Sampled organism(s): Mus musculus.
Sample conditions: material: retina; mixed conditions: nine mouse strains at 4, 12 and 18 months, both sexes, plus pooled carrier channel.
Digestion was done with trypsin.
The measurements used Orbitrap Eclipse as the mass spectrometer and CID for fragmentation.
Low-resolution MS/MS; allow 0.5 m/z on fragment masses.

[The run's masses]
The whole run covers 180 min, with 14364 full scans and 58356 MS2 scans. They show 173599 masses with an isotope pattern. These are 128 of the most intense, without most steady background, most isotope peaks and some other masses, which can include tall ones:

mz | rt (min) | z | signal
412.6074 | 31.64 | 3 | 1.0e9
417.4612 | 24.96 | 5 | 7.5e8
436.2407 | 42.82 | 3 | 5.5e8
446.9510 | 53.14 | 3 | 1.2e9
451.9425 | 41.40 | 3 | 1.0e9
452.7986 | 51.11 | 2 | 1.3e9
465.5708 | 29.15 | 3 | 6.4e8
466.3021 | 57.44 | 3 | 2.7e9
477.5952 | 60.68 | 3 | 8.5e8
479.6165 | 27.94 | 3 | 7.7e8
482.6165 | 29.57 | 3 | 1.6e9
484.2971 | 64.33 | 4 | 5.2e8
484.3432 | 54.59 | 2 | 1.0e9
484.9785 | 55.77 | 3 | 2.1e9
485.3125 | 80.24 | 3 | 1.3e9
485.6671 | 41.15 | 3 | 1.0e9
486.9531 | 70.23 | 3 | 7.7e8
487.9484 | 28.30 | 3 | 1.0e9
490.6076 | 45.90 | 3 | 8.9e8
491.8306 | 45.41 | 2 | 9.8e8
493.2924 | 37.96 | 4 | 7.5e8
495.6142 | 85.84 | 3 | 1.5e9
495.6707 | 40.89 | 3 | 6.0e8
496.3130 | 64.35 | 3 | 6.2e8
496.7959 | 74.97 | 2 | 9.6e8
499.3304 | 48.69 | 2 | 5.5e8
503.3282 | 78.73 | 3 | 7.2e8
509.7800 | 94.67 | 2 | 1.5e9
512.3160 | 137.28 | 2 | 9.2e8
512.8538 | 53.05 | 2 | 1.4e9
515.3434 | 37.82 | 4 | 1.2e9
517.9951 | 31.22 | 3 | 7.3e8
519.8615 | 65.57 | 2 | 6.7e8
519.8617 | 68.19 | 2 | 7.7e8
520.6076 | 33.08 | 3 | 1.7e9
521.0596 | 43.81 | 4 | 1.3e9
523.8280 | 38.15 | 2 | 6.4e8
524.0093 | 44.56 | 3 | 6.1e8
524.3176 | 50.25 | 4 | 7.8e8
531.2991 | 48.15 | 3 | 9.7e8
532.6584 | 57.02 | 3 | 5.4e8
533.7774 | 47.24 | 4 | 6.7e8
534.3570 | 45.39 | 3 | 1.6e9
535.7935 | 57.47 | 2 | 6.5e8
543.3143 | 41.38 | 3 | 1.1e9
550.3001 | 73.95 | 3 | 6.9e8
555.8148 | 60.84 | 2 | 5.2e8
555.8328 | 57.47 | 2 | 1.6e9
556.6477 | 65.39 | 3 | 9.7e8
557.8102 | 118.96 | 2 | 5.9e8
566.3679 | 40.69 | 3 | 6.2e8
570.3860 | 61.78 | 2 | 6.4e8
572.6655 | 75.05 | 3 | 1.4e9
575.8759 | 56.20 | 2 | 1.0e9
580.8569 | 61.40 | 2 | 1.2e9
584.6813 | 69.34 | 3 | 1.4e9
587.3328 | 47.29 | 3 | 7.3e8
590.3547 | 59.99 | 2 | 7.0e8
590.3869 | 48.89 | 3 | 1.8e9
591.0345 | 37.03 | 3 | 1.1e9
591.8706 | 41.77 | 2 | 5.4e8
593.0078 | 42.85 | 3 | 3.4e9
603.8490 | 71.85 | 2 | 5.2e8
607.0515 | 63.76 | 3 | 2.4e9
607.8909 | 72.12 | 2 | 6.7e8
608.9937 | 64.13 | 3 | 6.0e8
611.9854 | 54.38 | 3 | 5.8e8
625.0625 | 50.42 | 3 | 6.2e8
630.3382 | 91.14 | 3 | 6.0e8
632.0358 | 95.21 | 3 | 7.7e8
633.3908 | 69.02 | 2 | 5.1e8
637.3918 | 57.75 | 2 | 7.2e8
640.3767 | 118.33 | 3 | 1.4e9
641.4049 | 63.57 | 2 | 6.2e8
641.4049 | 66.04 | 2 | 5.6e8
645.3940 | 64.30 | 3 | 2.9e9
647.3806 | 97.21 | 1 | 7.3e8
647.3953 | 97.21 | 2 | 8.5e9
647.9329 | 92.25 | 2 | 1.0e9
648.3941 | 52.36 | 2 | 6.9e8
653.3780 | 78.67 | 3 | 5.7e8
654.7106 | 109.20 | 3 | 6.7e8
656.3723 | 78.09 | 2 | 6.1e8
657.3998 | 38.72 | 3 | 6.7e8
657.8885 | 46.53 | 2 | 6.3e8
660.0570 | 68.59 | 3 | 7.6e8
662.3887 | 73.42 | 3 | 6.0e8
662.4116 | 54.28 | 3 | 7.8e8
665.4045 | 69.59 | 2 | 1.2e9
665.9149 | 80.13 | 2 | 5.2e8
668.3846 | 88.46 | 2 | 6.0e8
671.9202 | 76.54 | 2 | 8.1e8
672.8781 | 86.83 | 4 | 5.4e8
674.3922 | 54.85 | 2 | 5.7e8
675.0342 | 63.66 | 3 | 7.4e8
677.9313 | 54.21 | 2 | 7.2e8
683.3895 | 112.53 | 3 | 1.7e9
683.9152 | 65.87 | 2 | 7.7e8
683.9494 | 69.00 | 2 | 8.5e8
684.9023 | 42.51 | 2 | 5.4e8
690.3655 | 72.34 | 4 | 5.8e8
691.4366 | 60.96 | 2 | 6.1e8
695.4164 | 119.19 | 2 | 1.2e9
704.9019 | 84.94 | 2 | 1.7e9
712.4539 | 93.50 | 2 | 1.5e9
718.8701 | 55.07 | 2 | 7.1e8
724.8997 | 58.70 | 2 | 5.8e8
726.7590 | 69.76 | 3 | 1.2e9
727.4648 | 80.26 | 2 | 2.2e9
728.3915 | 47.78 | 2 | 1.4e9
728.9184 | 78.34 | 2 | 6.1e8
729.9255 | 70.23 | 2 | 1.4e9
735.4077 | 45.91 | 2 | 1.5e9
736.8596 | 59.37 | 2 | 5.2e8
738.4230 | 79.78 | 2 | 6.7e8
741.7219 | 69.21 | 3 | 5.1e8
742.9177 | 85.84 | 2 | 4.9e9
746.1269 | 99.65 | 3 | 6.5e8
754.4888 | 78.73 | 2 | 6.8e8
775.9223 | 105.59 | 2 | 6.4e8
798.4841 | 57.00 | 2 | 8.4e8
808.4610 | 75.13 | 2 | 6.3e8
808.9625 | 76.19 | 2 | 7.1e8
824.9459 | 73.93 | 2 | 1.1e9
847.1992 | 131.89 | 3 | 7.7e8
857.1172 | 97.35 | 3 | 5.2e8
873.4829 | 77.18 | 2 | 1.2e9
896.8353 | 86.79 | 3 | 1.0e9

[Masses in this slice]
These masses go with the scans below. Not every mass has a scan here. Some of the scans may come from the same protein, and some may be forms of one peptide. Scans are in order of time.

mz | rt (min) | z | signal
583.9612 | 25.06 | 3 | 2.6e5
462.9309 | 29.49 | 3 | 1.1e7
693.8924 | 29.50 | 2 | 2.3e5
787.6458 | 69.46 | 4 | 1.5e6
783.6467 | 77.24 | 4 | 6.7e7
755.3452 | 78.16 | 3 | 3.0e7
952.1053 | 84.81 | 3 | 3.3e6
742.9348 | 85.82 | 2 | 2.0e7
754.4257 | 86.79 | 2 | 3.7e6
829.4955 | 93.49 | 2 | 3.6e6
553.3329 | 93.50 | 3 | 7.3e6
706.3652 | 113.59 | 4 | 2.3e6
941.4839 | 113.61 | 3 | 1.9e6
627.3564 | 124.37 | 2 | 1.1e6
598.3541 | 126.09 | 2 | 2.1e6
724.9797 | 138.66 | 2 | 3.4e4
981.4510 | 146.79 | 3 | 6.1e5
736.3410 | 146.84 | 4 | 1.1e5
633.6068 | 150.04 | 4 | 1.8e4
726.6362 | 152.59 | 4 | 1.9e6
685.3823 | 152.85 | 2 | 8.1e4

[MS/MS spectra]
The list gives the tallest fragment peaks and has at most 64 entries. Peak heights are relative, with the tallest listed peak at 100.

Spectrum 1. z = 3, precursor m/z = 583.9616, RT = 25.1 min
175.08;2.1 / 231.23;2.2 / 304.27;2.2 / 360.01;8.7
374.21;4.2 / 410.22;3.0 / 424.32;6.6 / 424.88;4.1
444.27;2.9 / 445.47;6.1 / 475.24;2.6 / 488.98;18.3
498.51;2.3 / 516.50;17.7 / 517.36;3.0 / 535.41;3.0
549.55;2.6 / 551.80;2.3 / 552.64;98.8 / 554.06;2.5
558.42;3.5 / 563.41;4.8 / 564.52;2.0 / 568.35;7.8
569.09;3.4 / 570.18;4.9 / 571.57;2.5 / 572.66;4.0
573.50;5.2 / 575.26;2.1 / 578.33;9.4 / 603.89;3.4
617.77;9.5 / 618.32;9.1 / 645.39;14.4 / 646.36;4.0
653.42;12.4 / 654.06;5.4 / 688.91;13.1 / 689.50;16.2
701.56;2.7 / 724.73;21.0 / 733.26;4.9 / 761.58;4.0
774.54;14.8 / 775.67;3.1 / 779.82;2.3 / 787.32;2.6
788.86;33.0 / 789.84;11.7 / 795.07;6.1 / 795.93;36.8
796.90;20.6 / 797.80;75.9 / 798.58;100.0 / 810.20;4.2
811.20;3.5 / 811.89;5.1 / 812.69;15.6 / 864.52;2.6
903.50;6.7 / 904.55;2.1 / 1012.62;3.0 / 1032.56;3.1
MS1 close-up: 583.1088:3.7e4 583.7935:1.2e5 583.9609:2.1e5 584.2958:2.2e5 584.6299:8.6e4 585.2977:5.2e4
Ions assigned: y3 +AQR = 374.21; y4 +A = 445.47; y5 +A = 516.50; y7 +EE = 774.54; y8 +E = 903.50; y9 +E = 1032.56; b3(2+) +(tmtpro)-RQE = 360.01; b5(2+) +EE = 488.98; b7(2+) +EE = 617.77; b8(2+) +A = 653.42; b9(2+) +A = 688.91; b10(2+) +A = 724.73; b11(2+) +Q = 788.86; b2-18 = 571.57; b3-17 = 701.56; y6 or y11(2+) = 645.39; prec-18(3+) = 578.33; y5+i = 517.36; y7+i = 775.67; y8+i = 904.55
Rank 1: (tmtpro)-RQEEEEEAAAQR
Confidence in the match: 99%
From: 28S rRNA (uridine-N(3))-methyltransferase (Spout1, Q3UHX9)

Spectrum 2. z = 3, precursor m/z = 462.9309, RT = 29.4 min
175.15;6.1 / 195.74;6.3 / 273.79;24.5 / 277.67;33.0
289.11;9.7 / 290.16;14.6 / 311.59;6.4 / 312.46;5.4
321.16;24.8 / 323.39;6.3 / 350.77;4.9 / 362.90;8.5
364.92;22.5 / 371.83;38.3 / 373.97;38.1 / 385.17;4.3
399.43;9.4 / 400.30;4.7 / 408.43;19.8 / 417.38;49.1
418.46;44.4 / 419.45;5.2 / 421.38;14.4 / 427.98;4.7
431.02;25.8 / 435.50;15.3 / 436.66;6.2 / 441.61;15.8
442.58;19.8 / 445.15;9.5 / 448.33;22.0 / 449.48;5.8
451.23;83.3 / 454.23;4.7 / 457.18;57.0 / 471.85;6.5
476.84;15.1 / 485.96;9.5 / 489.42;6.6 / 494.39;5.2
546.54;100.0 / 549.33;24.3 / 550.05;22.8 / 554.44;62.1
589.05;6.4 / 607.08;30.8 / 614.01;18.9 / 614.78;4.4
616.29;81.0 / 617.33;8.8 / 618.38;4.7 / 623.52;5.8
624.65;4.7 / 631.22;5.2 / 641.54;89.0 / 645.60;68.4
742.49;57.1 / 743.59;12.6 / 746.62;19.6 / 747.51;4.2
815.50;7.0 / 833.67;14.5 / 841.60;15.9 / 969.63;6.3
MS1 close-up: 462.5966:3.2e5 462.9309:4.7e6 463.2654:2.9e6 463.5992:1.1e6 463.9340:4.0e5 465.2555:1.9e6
Ions assigned: y1 +R = 175.15; y4 +EIH = 554.44; y4(2+) = 277.67; y5 +S = 641.54; y5(2+) = 321.16; y8 +GRD = 969.63; b4 = 746.62; b4(2+) = 373.97; b5 +S = 833.67; b5(2+) = 417.38; b8(2+) +EIH = 607.08; y5-18 = 623.52; b4-18(2+) = 364.92; b5-18 = 815.50; b5-18(2+) or y3-17 = 408.43; b4+i = 747.51
Rank 1: (tmtpro)-LGRDSEIHR
Confidence in the match: 95%
From: Polycystin-2 (Pkd2, O35245)

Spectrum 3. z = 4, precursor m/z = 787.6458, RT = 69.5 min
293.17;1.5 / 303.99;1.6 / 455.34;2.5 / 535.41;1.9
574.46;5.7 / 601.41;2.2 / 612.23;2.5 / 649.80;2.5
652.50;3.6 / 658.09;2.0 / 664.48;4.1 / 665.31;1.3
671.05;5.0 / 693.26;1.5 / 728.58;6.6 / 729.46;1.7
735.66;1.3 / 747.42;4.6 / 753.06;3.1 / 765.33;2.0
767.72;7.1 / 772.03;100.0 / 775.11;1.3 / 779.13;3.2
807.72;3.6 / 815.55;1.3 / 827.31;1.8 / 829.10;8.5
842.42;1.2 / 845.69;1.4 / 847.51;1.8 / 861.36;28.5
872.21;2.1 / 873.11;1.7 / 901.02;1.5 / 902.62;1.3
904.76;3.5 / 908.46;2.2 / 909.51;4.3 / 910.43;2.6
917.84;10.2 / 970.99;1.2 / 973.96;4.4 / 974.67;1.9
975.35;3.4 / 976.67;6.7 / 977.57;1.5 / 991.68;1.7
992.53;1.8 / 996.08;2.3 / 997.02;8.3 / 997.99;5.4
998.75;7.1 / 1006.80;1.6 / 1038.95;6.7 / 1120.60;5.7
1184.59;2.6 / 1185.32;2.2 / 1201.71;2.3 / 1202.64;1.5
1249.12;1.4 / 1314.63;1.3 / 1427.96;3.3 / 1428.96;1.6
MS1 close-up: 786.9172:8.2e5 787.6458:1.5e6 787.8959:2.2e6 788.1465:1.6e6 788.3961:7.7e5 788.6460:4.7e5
Ions assigned: y5 = 664.48; y7 +ED = 908.46; y8(2+) +K(tmtpro) = 671.05; y9(2+) +D = 728.58; y11(2+) +HQ = 861.36; y12(2+) +I = 917.84; y12(3+) = 612.23; y14(2+) +EL = 1038.95; b3 +(tmtpro)-M(ox)SI = 652.50; b5 +QE = 909.51; b7 +YE = 1201.71; b9 +LI = 1427.96; b12(2+) +HQD = 904.76; b15(3+) +K(tmtpro)ED = 829.10; y5+i = 665.31; b5+i = 910.43; b7+i = 1202.64; b9+i = 1428.96
Rank 1: (tmtpro)-M(ox)SIQEYELIHQDK(tmtpro)EDESC(cam)LR
Confidence in the match: 99%
From: Phosducin (Pdc, Q9QW08)

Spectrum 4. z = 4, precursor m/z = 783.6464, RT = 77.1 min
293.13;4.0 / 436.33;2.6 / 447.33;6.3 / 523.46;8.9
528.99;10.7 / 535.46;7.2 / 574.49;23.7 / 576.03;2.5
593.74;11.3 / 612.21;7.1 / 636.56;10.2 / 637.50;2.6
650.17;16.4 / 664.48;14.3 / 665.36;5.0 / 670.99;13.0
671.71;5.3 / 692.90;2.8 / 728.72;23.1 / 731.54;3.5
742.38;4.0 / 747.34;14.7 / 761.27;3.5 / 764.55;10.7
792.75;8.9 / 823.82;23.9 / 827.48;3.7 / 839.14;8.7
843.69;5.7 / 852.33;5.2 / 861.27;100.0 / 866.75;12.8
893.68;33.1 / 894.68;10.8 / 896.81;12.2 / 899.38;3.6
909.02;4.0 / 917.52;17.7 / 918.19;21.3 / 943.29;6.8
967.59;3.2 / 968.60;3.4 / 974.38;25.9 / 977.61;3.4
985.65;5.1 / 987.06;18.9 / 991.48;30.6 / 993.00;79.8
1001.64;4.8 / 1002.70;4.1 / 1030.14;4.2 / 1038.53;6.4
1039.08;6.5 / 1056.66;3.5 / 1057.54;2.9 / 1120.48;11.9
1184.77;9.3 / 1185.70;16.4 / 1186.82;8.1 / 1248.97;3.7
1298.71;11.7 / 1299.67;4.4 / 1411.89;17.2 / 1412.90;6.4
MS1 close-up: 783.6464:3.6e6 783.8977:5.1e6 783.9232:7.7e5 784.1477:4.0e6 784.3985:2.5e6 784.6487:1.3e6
Relative to scan 3, the neutral mass is about 16.00 Da lighter. Recurring here: that scan's y5, y8(2+), y9(2+), y11(2+) and y12(2+). Shifted by that mass, divided by the ion's charge: that scan's b3 to 636.56, b5 to 893.68, b7 to 1185.70, b9 to 1411.89, b12(2+) to 896.81.
Ions assigned: y4 = 535.46; y5 +E = 664.48; y8(2+) +K(tmtpro)ED = 670.99; y9(2+) +D = 728.72; y10(2+) +Q = 792.75; y11(2+) +H = 861.27; y11(3+) = 574.49; y12(2+) +I = 917.52; y13(2+) +L = 974.38; y15(2+) +YE = 1120.48; y15(3+) = 747.34; y16(2+) +E = 1184.77; y17(2+) +Q = 1248.97; b1 +(tmtpro)-M = 436.33; b2 +S = 523.46; b3 +I = 636.56; b4 +Q = 764.55; b5 +E = 893.68; b6 +Y = 1056.66; b7 +E = 1185.70; b8 +L = 1298.71; b9 +I = 1411.89; b11(2+) +HQ = 839.14; b12(2+) +D = 896.81; b15(3+) +K(tmtpro)ED = 823.82; b16(3+) +E = 866.75; y10(3+) or b6(2+) = 528.99; y13(3+) or b8(2+) = 650.17; b3+i = 637.50; y5+i = 665.36; b5+i = 894.68; b6+i = 1057.54; b7+i = 1186.82; b8+i = 1299.67; b9+i = 1412.90
Rank 1: (tmtpro)-MSIQEYELIHQDK(tmtpro)EDESC(cam)LR
Confidence in the match: 99%
From: Phosducin (Pdc, Q9QW08)

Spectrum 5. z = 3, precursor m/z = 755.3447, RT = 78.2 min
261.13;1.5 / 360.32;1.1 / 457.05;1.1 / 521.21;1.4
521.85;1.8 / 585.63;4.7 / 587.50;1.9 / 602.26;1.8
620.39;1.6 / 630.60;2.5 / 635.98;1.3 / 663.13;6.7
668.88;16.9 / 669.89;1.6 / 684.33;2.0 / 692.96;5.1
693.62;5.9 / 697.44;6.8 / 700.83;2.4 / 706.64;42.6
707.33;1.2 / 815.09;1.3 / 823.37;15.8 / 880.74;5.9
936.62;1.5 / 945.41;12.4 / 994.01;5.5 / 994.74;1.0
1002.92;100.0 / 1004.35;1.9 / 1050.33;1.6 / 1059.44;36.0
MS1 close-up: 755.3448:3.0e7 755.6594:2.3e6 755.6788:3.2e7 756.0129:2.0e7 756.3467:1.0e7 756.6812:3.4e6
Ions assigned: b3 +(tmtpro)-EIH = 684.33; b7(2+) = 585.63; b9(2+) +TN = 692.96; b11(2+) +ME = 823.37; b12(2+) +D = 880.74; b13(2+) +E = 945.41; b14(2+) +D = 1002.92; b15(2+) +I = 1059.44
Rank 1: (tmtpro)-EIHDLEQTNMEDEDIE
Confidence in the match: 99%
From: Phosducin (Pdc, Q9QW08)

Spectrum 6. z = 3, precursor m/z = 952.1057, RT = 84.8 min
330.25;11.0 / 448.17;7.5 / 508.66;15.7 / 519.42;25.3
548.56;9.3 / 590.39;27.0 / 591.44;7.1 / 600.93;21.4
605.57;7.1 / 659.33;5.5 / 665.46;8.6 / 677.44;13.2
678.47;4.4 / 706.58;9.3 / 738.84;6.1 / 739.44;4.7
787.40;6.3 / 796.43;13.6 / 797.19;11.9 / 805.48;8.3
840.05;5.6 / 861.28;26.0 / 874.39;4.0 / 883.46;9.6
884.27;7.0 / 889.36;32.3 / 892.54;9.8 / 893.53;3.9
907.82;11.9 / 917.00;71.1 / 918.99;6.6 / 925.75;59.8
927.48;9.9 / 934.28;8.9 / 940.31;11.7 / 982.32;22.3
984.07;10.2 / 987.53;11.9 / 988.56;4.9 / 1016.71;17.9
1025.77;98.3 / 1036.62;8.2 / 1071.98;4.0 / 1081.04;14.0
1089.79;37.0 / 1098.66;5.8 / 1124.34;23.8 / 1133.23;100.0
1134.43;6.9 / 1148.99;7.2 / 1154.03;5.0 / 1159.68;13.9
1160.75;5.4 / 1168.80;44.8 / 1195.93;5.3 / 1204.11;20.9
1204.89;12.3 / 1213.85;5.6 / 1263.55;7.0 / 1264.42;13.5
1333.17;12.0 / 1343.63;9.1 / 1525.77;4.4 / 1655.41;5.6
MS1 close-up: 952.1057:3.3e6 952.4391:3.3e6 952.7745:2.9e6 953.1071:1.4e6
Ions assigned: y2 +PK(tmtpro) = 548.56; y3 +G = 605.57; y4 +T = 706.58; y7(2+) +ATH = 508.66; y9(2+) +GQ = 600.93; y10(2+) +E = 665.46; y12(2+) +DF = 796.43; y13(2+) +E = 861.28; y14(2+) +E = 925.75; y15(2+) +L = 982.32; y16(2+) +S = 1025.77; y17(2+) +Q = 1089.79; y18(2+) +S = 1133.23; y19(2+) +A = 1168.80; y20(2+) +A = 1204.11; y22(2+) +EE = 1333.17; y22(3+) = 889.36; b3 +(ac)-M(ox)EE = 448.17; b4 +A = 519.42; b5 +A = 590.39; b6 +S = 677.44; b7 +Q = 805.48; b8 +S = 892.54; b11 +LEE = 1263.55; b13 +DF = 1525.77; b21(2+) = 1154.03; y16-18(2+) = 1016.71; y18-18(2+) = 1124.34; y19-18(2+) = 1159.68; b6-18 = 659.33; b7-18 = 787.40; b8-18 = 874.39; b9-18 = 987.53; b5+i = 591.44; b6+i = 678.47; b8+i = 893.53
Rank 1: (ac)-M(ox)EEAASQSLEEDFEGQATHTGPK(tmtpro)
Confidence in the match: 99%
From: Phosducin (Pdc, Q9QW08)

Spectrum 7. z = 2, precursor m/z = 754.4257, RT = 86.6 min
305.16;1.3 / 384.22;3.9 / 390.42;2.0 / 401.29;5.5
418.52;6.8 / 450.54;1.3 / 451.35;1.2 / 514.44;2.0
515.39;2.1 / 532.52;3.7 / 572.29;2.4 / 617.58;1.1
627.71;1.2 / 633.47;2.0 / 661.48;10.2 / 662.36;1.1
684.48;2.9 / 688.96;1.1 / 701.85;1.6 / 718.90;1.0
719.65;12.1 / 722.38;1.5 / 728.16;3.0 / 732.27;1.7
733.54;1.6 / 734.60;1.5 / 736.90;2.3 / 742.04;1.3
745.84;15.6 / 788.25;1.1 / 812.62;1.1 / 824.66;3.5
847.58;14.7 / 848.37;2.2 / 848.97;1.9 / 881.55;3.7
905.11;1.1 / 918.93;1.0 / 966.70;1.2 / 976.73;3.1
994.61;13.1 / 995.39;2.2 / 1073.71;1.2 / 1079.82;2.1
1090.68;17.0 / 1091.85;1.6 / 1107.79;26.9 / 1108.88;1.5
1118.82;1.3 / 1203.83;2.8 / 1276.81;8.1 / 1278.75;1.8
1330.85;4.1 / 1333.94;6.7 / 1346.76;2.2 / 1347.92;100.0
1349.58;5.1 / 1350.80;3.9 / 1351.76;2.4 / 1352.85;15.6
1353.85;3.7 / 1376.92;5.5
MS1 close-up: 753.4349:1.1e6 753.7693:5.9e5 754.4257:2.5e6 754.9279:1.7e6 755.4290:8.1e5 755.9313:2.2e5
Ions assigned: y3 +PER = 401.29; y6 +GLL = 684.48; y7 +Y = 847.58; y9 +NE = 1090.68; b1 +(tmtpro)-L = 418.52; b2 +N = 532.52; b3 +E = 661.48; b4 +Y = 824.66; b5 +G = 881.55; b6 +L = 994.61; b7 +L = 1107.79; b9 +PE = 1333.94; y3-17 = 384.22; b2-17 = 515.39; a3 = 633.47; a7 = 1079.82; prec-18(2+) = 745.84; b3+i = 662.36; y9+i = 1091.85; b7+i = 1108.88
Rank 1: (tmtpro)-LNEYGLLPER
Confidence in the match: 99%
From: Phosducin (Pdc, Q9QW08)

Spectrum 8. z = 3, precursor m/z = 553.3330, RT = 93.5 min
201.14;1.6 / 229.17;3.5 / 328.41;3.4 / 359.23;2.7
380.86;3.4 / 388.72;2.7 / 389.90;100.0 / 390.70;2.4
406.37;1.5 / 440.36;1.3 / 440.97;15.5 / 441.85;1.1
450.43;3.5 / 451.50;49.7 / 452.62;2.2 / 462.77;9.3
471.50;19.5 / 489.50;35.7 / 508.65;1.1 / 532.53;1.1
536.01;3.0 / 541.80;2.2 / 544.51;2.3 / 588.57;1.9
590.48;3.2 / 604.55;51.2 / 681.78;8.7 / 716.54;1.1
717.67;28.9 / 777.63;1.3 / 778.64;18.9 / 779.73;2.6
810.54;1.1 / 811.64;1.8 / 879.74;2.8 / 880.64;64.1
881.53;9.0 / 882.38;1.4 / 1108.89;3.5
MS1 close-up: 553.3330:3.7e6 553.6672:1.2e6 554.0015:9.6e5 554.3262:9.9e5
Ions assigned: y1 +K(tmtpro) = 451.50; y4 +PMV = 778.64; y4(2+) = 389.90; y6(2+) +EY = 536.01; b3 +(tmtpro)-LAV = 588.57; b4 +E = 717.67; b4(2+) = 359.23; b5 +Y = 880.64; b5(2+) = 440.97; b7 +PM = 1108.89; b8(2+) +V = 604.55; y4-18(2+) = 380.86; y5-17(2+) or y5-18(2+) = 462.77; b2-18 or y5(2+) = 471.50; b2 or b6(2+) = 489.50; y1+i = 452.62; y4+i = 779.73; b5+i = 881.53
Rank 1: (tmtpro)-LAVEYPMVK(tmtpro)
Confidence in the match: 99%
From: Phosducin (Pdc, Q9QW08)

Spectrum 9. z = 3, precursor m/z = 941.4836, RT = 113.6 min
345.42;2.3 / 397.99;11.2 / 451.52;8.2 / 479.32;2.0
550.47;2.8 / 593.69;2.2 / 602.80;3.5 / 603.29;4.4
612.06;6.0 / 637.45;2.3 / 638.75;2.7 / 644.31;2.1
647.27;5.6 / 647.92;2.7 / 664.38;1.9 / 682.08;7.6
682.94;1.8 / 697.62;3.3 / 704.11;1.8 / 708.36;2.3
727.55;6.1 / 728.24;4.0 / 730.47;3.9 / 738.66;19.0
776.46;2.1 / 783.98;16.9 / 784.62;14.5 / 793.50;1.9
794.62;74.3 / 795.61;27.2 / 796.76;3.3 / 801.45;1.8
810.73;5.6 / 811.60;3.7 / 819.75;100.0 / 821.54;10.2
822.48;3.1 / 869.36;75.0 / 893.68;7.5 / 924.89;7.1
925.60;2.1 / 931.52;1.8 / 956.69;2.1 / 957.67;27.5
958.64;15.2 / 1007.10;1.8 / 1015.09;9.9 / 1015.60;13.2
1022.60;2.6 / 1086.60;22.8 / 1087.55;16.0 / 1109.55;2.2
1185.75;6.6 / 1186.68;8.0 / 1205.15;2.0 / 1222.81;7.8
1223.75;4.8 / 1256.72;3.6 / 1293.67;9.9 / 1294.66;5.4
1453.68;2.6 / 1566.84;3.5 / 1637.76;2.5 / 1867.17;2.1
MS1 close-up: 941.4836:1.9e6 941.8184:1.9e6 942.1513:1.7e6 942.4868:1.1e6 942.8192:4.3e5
Ions assigned: y1 +K(tmtpro) = 451.52; y2 +V = 550.47; y3 +M(ox) = 697.62; y4 +P = 794.62; y4(2+) = 397.99; y5 +Y = 957.67; y5(2+) = 479.32; y6 +E = 1086.60; y7 +V = 1185.75; y7(2+) = 593.69; y8 +A = 1256.72; b3 +(tmtpro)-GC(cam)D = 637.45; b4 +A = 708.36; b5 +L = 821.54; b7 +NS = 1022.60; b8 +S = 1109.55; b9 +L = 1222.81; b10 +A = 1293.67; b11 +C(cam) = 1453.68; b11(2+) = 727.55; b12 +L = 1566.84; b12(2+) = 783.98; b13 +A = 1637.76; b13(2+) = 819.75; b14(2+) +V = 869.36; b16(2+) +EY = 1015.09; b19(2+) +PM(ox)V = 1186.68; b13-18(2+) = 810.73; y4+i = 795.61; b5+i = 822.48; y5+i = 958.64; y6+i = 1087.55; b9+i = 1223.75; b10+i = 1294.66
Rank 1: (tmtpro)-GC(cam)DALNSSLAC(cam)LAVEYPM(ox)VK(tmtpro)
Confidence in the match: 99%
From: Phosducin (Pdc, Q9QW08)

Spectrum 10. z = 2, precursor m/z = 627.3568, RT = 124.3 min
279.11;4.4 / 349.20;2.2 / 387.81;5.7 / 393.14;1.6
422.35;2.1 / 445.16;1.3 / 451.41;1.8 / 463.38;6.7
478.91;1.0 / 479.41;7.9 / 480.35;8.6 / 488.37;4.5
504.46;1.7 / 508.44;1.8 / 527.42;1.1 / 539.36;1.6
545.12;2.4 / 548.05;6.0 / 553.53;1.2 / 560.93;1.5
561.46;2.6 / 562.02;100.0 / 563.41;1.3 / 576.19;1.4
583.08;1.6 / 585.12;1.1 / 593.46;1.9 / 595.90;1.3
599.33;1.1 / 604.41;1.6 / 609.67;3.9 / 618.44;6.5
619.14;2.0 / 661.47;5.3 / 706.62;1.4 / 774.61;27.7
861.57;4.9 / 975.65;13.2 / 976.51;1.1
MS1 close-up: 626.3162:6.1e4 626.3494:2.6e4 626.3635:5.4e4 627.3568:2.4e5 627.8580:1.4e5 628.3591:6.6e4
Ions assigned: y2 +FI = 279.11; y4 +SN = 480.35; b4 = 661.47; b5 +I = 774.61; b6 +S = 861.57; b7 +N = 975.65; y4-17 = 463.38; prec-18(2+) = 618.44; b7+i = 976.51
Rank 1: (tmtpro)-GGELISNFI
Confidence in the match: 99%
From: Phosducin (Pdc, Q9QW08)

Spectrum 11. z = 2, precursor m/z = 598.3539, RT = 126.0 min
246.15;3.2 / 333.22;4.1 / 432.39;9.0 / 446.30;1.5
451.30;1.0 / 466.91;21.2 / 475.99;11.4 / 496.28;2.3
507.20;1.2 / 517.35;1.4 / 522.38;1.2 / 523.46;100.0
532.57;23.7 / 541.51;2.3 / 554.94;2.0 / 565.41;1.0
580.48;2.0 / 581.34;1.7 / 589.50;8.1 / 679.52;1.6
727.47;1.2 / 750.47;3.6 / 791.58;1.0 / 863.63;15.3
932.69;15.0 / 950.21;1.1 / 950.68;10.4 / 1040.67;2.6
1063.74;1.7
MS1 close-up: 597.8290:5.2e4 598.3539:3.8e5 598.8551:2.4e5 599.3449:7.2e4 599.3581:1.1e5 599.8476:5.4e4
Ions assigned: y2 +LN = 246.15; y3 +S = 333.22; b2 +(tmtpro)-FL = 565.41; b4 +NA = 750.47; b5 +L = 863.63; b6 +S = 950.68; b7 +L = 1063.74; b6-18 = 932.69; prec-18(2+) = 589.50
Rank 1: (tmtpro)-FLNALSLN
Confidence in the match: 99%
From: 3-hydroxyisobutyryl-CoA hydrolase, mitochondrial (Hibch, Q8QZS1)

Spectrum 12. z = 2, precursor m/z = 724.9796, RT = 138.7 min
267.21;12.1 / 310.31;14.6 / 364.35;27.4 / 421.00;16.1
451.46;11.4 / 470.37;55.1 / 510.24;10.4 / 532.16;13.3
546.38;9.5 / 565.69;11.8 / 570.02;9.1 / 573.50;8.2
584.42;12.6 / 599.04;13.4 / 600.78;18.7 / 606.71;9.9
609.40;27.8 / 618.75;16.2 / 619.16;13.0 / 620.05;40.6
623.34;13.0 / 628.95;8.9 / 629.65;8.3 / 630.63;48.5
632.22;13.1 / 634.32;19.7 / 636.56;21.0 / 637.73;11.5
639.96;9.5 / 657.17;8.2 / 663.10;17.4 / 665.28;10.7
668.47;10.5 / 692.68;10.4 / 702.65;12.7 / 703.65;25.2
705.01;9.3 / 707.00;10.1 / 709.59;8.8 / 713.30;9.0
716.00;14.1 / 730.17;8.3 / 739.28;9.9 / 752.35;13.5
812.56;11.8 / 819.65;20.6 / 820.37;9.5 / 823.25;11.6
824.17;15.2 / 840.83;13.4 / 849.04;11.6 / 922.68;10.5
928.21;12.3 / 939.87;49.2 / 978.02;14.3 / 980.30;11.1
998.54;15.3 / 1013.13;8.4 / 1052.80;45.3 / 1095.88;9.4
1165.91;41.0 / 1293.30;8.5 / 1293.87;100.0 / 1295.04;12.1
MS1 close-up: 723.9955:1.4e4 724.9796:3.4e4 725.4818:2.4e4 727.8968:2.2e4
Ions assigned: y4 = 510.24; y5 +V = 609.40; y7 +PL = 819.65; b3 +(tmtpro)-LLV = 630.63; b5 +PL = 840.83; b6 +V = 939.87; b7 +L = 1052.80; b8 +L = 1165.91; b9 +Q = 1293.87; y2-17 = 267.21; b4-18 = 709.59; prec-18(2+) = 716.00; b9+i = 1295.04
Rank 1: (tmtpro)-LLVPLVLLQH
Confidence in the match: 99%
From: Bcl-2-like protein 13 (Bcl2l13, P59017)

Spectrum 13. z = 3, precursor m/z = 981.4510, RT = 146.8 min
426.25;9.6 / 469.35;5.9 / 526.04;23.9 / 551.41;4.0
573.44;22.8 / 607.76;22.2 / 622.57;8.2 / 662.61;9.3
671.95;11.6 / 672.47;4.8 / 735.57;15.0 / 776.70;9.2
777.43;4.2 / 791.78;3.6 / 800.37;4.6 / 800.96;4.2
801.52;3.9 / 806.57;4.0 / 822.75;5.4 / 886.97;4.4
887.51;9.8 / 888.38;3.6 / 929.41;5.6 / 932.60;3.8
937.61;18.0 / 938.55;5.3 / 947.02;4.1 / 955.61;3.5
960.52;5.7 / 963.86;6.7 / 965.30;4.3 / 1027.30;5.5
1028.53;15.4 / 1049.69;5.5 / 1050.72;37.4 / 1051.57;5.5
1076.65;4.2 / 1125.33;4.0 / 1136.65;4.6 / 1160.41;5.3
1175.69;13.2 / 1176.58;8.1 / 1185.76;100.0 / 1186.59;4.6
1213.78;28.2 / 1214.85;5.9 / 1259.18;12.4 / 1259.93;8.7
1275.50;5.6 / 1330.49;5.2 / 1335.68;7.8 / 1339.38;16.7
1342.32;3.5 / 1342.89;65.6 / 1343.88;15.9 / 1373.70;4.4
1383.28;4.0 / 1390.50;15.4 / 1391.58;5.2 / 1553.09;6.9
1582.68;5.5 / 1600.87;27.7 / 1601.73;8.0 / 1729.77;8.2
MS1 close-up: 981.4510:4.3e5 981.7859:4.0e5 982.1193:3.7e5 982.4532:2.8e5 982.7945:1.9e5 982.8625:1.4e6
Ions assigned: y3 +C(cam)SC(cam) = 426.25; y4 +F = 573.44; y5 +V = 672.47; y6 +Q = 800.37; y7 +S = 887.51; y10 +GSE = 1160.41; y11 +D = 1275.50; y12 +D = 1390.50; y14 +PI = 1600.87; y15 +E = 1729.77; b2 +(tmtpro)-FV = 551.41; b3 +A = 622.57; b4 +I = 735.57; b5 +S = 822.75; b6 +D = 937.61; b7 +L = 1050.72; b7(2+) = 526.04; b8 +Y = 1213.78; b8(2+) = 607.76; b9 +E = 1342.89; b9(2+) = 671.95; b11 +PI = 1553.09; b16(2+) = 1028.53; b19(2+) +SQV = 1185.76; b20(2+) +F = 1259.18; b21(2+) +C(cam) = 1339.38; y14-18 = 1582.68; y7+i = 888.38; b6+i = 938.55; b7+i = 1051.57; b8+i = 1214.85; b9+i = 1343.88; y12+i = 1391.58; y14+i = 1601.73
Rank 1: (tmtpro)-FVAISDLYEPIDDGSESQVFC(cam)SC(cam)
Confidence in the match: 99%
From: Rab GDP dissociation inhibitor alpha (Gdi1, P50396)

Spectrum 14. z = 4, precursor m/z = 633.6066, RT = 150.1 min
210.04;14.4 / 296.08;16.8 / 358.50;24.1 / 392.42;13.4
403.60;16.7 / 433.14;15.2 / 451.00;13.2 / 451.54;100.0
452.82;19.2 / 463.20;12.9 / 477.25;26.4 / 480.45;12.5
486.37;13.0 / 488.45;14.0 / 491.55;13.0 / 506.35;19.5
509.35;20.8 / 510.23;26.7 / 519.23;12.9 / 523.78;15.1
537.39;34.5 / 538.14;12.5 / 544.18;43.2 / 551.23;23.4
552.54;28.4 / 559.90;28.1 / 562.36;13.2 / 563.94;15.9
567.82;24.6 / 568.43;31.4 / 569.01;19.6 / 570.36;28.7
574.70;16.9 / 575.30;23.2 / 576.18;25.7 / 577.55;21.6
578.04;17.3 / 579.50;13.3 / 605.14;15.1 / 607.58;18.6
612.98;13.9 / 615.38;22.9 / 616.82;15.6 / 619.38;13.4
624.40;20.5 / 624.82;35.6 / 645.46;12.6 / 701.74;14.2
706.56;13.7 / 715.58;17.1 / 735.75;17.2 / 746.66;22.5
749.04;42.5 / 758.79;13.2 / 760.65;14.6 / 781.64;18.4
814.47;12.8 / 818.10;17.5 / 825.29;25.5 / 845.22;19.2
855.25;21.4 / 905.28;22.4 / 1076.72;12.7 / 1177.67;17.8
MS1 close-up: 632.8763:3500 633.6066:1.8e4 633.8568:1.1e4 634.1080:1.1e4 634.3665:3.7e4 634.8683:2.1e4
Ions assigned: y1 +K(tmtpro) = 451.54; y2 +T = 552.54; y8(2+) = 578.04; y12(2+) = 814.47; b2 +(tmtpro)-DG = 477.25; b9 = 1177.67; b10(2+) +A = 624.82; b13(2+) +ELA = 781.64; b14(2+) +S = 825.29; y11-18(2+) = 749.04; b4-18 = 645.46
Rank 1: (tmtpro)-DGVSAAVIC(cam)AELASFLATK(tmtpro)
Confidence in the match: 90%
From: Phosphopentomutase (Pgm2, Q7TSV4)

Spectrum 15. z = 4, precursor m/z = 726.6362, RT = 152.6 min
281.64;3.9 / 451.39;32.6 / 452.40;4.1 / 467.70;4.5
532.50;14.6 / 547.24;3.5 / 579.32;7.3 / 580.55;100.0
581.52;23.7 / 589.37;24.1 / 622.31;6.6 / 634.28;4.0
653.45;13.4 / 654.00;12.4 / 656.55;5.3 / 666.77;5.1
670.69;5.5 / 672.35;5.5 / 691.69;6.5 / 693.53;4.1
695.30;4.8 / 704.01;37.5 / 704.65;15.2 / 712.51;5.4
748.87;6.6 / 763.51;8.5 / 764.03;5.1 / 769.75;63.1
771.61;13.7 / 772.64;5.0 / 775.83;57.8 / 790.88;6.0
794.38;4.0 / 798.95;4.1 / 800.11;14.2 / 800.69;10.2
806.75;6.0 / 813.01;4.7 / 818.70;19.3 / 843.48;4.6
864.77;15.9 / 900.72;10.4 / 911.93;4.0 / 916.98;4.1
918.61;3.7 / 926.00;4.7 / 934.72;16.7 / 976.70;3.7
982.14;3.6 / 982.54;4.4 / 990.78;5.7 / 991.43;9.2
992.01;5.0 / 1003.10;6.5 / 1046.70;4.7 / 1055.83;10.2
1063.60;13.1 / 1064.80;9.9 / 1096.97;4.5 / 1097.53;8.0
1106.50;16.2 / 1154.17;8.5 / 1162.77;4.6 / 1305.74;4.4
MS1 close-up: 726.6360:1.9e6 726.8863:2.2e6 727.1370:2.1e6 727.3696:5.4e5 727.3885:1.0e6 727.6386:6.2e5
Ions assigned: y1 +K(tmtpro) = 451.39; y2 +E = 580.55; y3 +I = 693.53; y8(2+) = 656.55; y11(2+) +TGE = 800.11; y12(2+) +E = 864.77; b3 +(tmtpro)-YGF = 672.35; b4 +V = 771.61; b6 +YE = 1063.60; b6(2+) = 532.50; b8 +LE = 1305.74; b8(2+) = 653.45; b9(2+) +T = 704.01; b14(2+) = 991.43; b15(2+) +E = 1055.83; b16(2+) +T = 1106.50; b17(2+) +I = 1162.77; b14-18(2+) = 982.14; b5 or b13(2+) = 934.72; y1+i = 452.40; y2+i = 581.52; b4+i = 772.64
Rank 1: (tmtpro)-YGFVYELETGEQFLETIEK(tmtpro)
Confidence in the match: 99%
From: Phosducin (Pdc, Q9QW08)

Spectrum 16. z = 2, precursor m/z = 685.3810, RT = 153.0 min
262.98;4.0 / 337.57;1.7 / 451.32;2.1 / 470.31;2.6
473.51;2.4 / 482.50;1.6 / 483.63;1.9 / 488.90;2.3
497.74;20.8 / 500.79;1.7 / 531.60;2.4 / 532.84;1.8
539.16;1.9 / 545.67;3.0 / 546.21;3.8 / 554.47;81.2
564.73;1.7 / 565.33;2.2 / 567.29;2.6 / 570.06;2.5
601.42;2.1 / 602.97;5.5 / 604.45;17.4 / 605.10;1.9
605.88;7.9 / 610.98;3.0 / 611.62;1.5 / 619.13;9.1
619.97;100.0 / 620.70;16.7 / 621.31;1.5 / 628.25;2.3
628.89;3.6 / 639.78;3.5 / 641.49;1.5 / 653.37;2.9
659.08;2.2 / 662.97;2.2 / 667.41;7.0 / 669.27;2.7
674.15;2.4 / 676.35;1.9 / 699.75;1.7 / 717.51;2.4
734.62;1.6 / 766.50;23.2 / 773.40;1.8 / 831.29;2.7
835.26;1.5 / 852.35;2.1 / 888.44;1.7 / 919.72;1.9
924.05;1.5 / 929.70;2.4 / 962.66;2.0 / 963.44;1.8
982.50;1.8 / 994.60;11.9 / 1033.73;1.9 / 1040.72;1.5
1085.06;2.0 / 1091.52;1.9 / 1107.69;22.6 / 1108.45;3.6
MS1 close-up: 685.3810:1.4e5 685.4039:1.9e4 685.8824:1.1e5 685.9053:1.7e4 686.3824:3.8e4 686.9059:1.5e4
Ions assigned: y5 = 604.45; y6 +L = 717.51; b3 +(tmtpro)-SFN = 653.37; b4 +L = 766.50; b6 +PM = 994.60; b7 +L = 1107.69
Rank 1: (tmtpro)-SFNLPMLML
Confidence in the match: 99%
From: Histone deacetylase 1 (Hdac1, O09106)

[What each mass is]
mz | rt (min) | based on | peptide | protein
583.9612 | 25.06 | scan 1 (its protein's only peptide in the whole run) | (tmtpro)-RQEEEEEAAAQR | Spout1 (rests on one peptide)
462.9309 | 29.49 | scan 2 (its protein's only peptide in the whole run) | (tmtpro)-LGRDSEIHR | Pkd2 (rests on one peptide)
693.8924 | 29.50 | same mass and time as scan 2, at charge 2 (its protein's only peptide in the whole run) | (tmtpro)-LGRDSEIHR | Pkd2 (rests on one peptide)
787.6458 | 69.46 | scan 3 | (tmtpro)-M(ox)SIQEYELIHQDK(tmtpro)EDESC(cam)LR | Pdc
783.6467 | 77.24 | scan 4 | (tmtpro)-MSIQEYELIHQDK(tmtpro)EDESC(cam)LR | Pdc
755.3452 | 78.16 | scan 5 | (tmtpro)-EIHDLEQTNMEDEDIE | Pdc
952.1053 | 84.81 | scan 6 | (ac)-M(ox)EEAASQSLEEDFEGQATHTGPK(tmtpro) | Pdc
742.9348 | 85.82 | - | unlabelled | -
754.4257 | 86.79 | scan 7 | (tmtpro)-LNEYGLLPER | Pdc
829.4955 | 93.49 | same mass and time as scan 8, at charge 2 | (tmtpro)-LAVEYPMVK(tmtpro) | Pdc
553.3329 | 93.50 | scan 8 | (tmtpro)-LAVEYPMVK(tmtpro) | Pdc
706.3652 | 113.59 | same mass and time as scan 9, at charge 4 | (tmtpro)-GC(cam)DALNSSLAC(cam)LAVEYPM(ox)VK(tmtpro) | Pdc
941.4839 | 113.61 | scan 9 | (tmtpro)-GC(cam)DALNSSLAC(cam)LAVEYPM(ox)VK(tmtpro) | Pdc
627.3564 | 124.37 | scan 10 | (tmtpro)-GGELISNFI | Pdc
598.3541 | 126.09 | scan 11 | (tmtpro)-FLNALSLN | Hibch
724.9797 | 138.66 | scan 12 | (tmtpro)-LLVPLVLLQH | Bcl2l13
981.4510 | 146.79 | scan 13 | (tmtpro)-FVAISDLYEPIDDGSESQVFC(cam)SC(cam) | Gdi1
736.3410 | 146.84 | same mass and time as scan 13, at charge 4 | (tmtpro)-FVAISDLYEPIDDGSESQVFC(cam)SC(cam) | Gdi1
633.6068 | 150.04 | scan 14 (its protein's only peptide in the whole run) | (tmtpro)-DGVSAAVIC(cam)AELASFLATK(tmtpro) | Pgm2 (rests on one peptide)
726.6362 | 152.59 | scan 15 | (tmtpro)-YGFVYELETGEQFLETIEK(tmtpro) | Pdc
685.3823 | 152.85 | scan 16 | (tmtpro)-SFNLPMLML | Hdac1

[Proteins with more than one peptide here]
- Scans 3, 4, 5, 6, 7, 8, 9, 10 and 15: 8 peptides of Phosducin (Pdc, Q9QW08). These scans cover residues 1-23, 70-89, 109-127, 145-164, 192-200 and 219-244 of its 244 residues.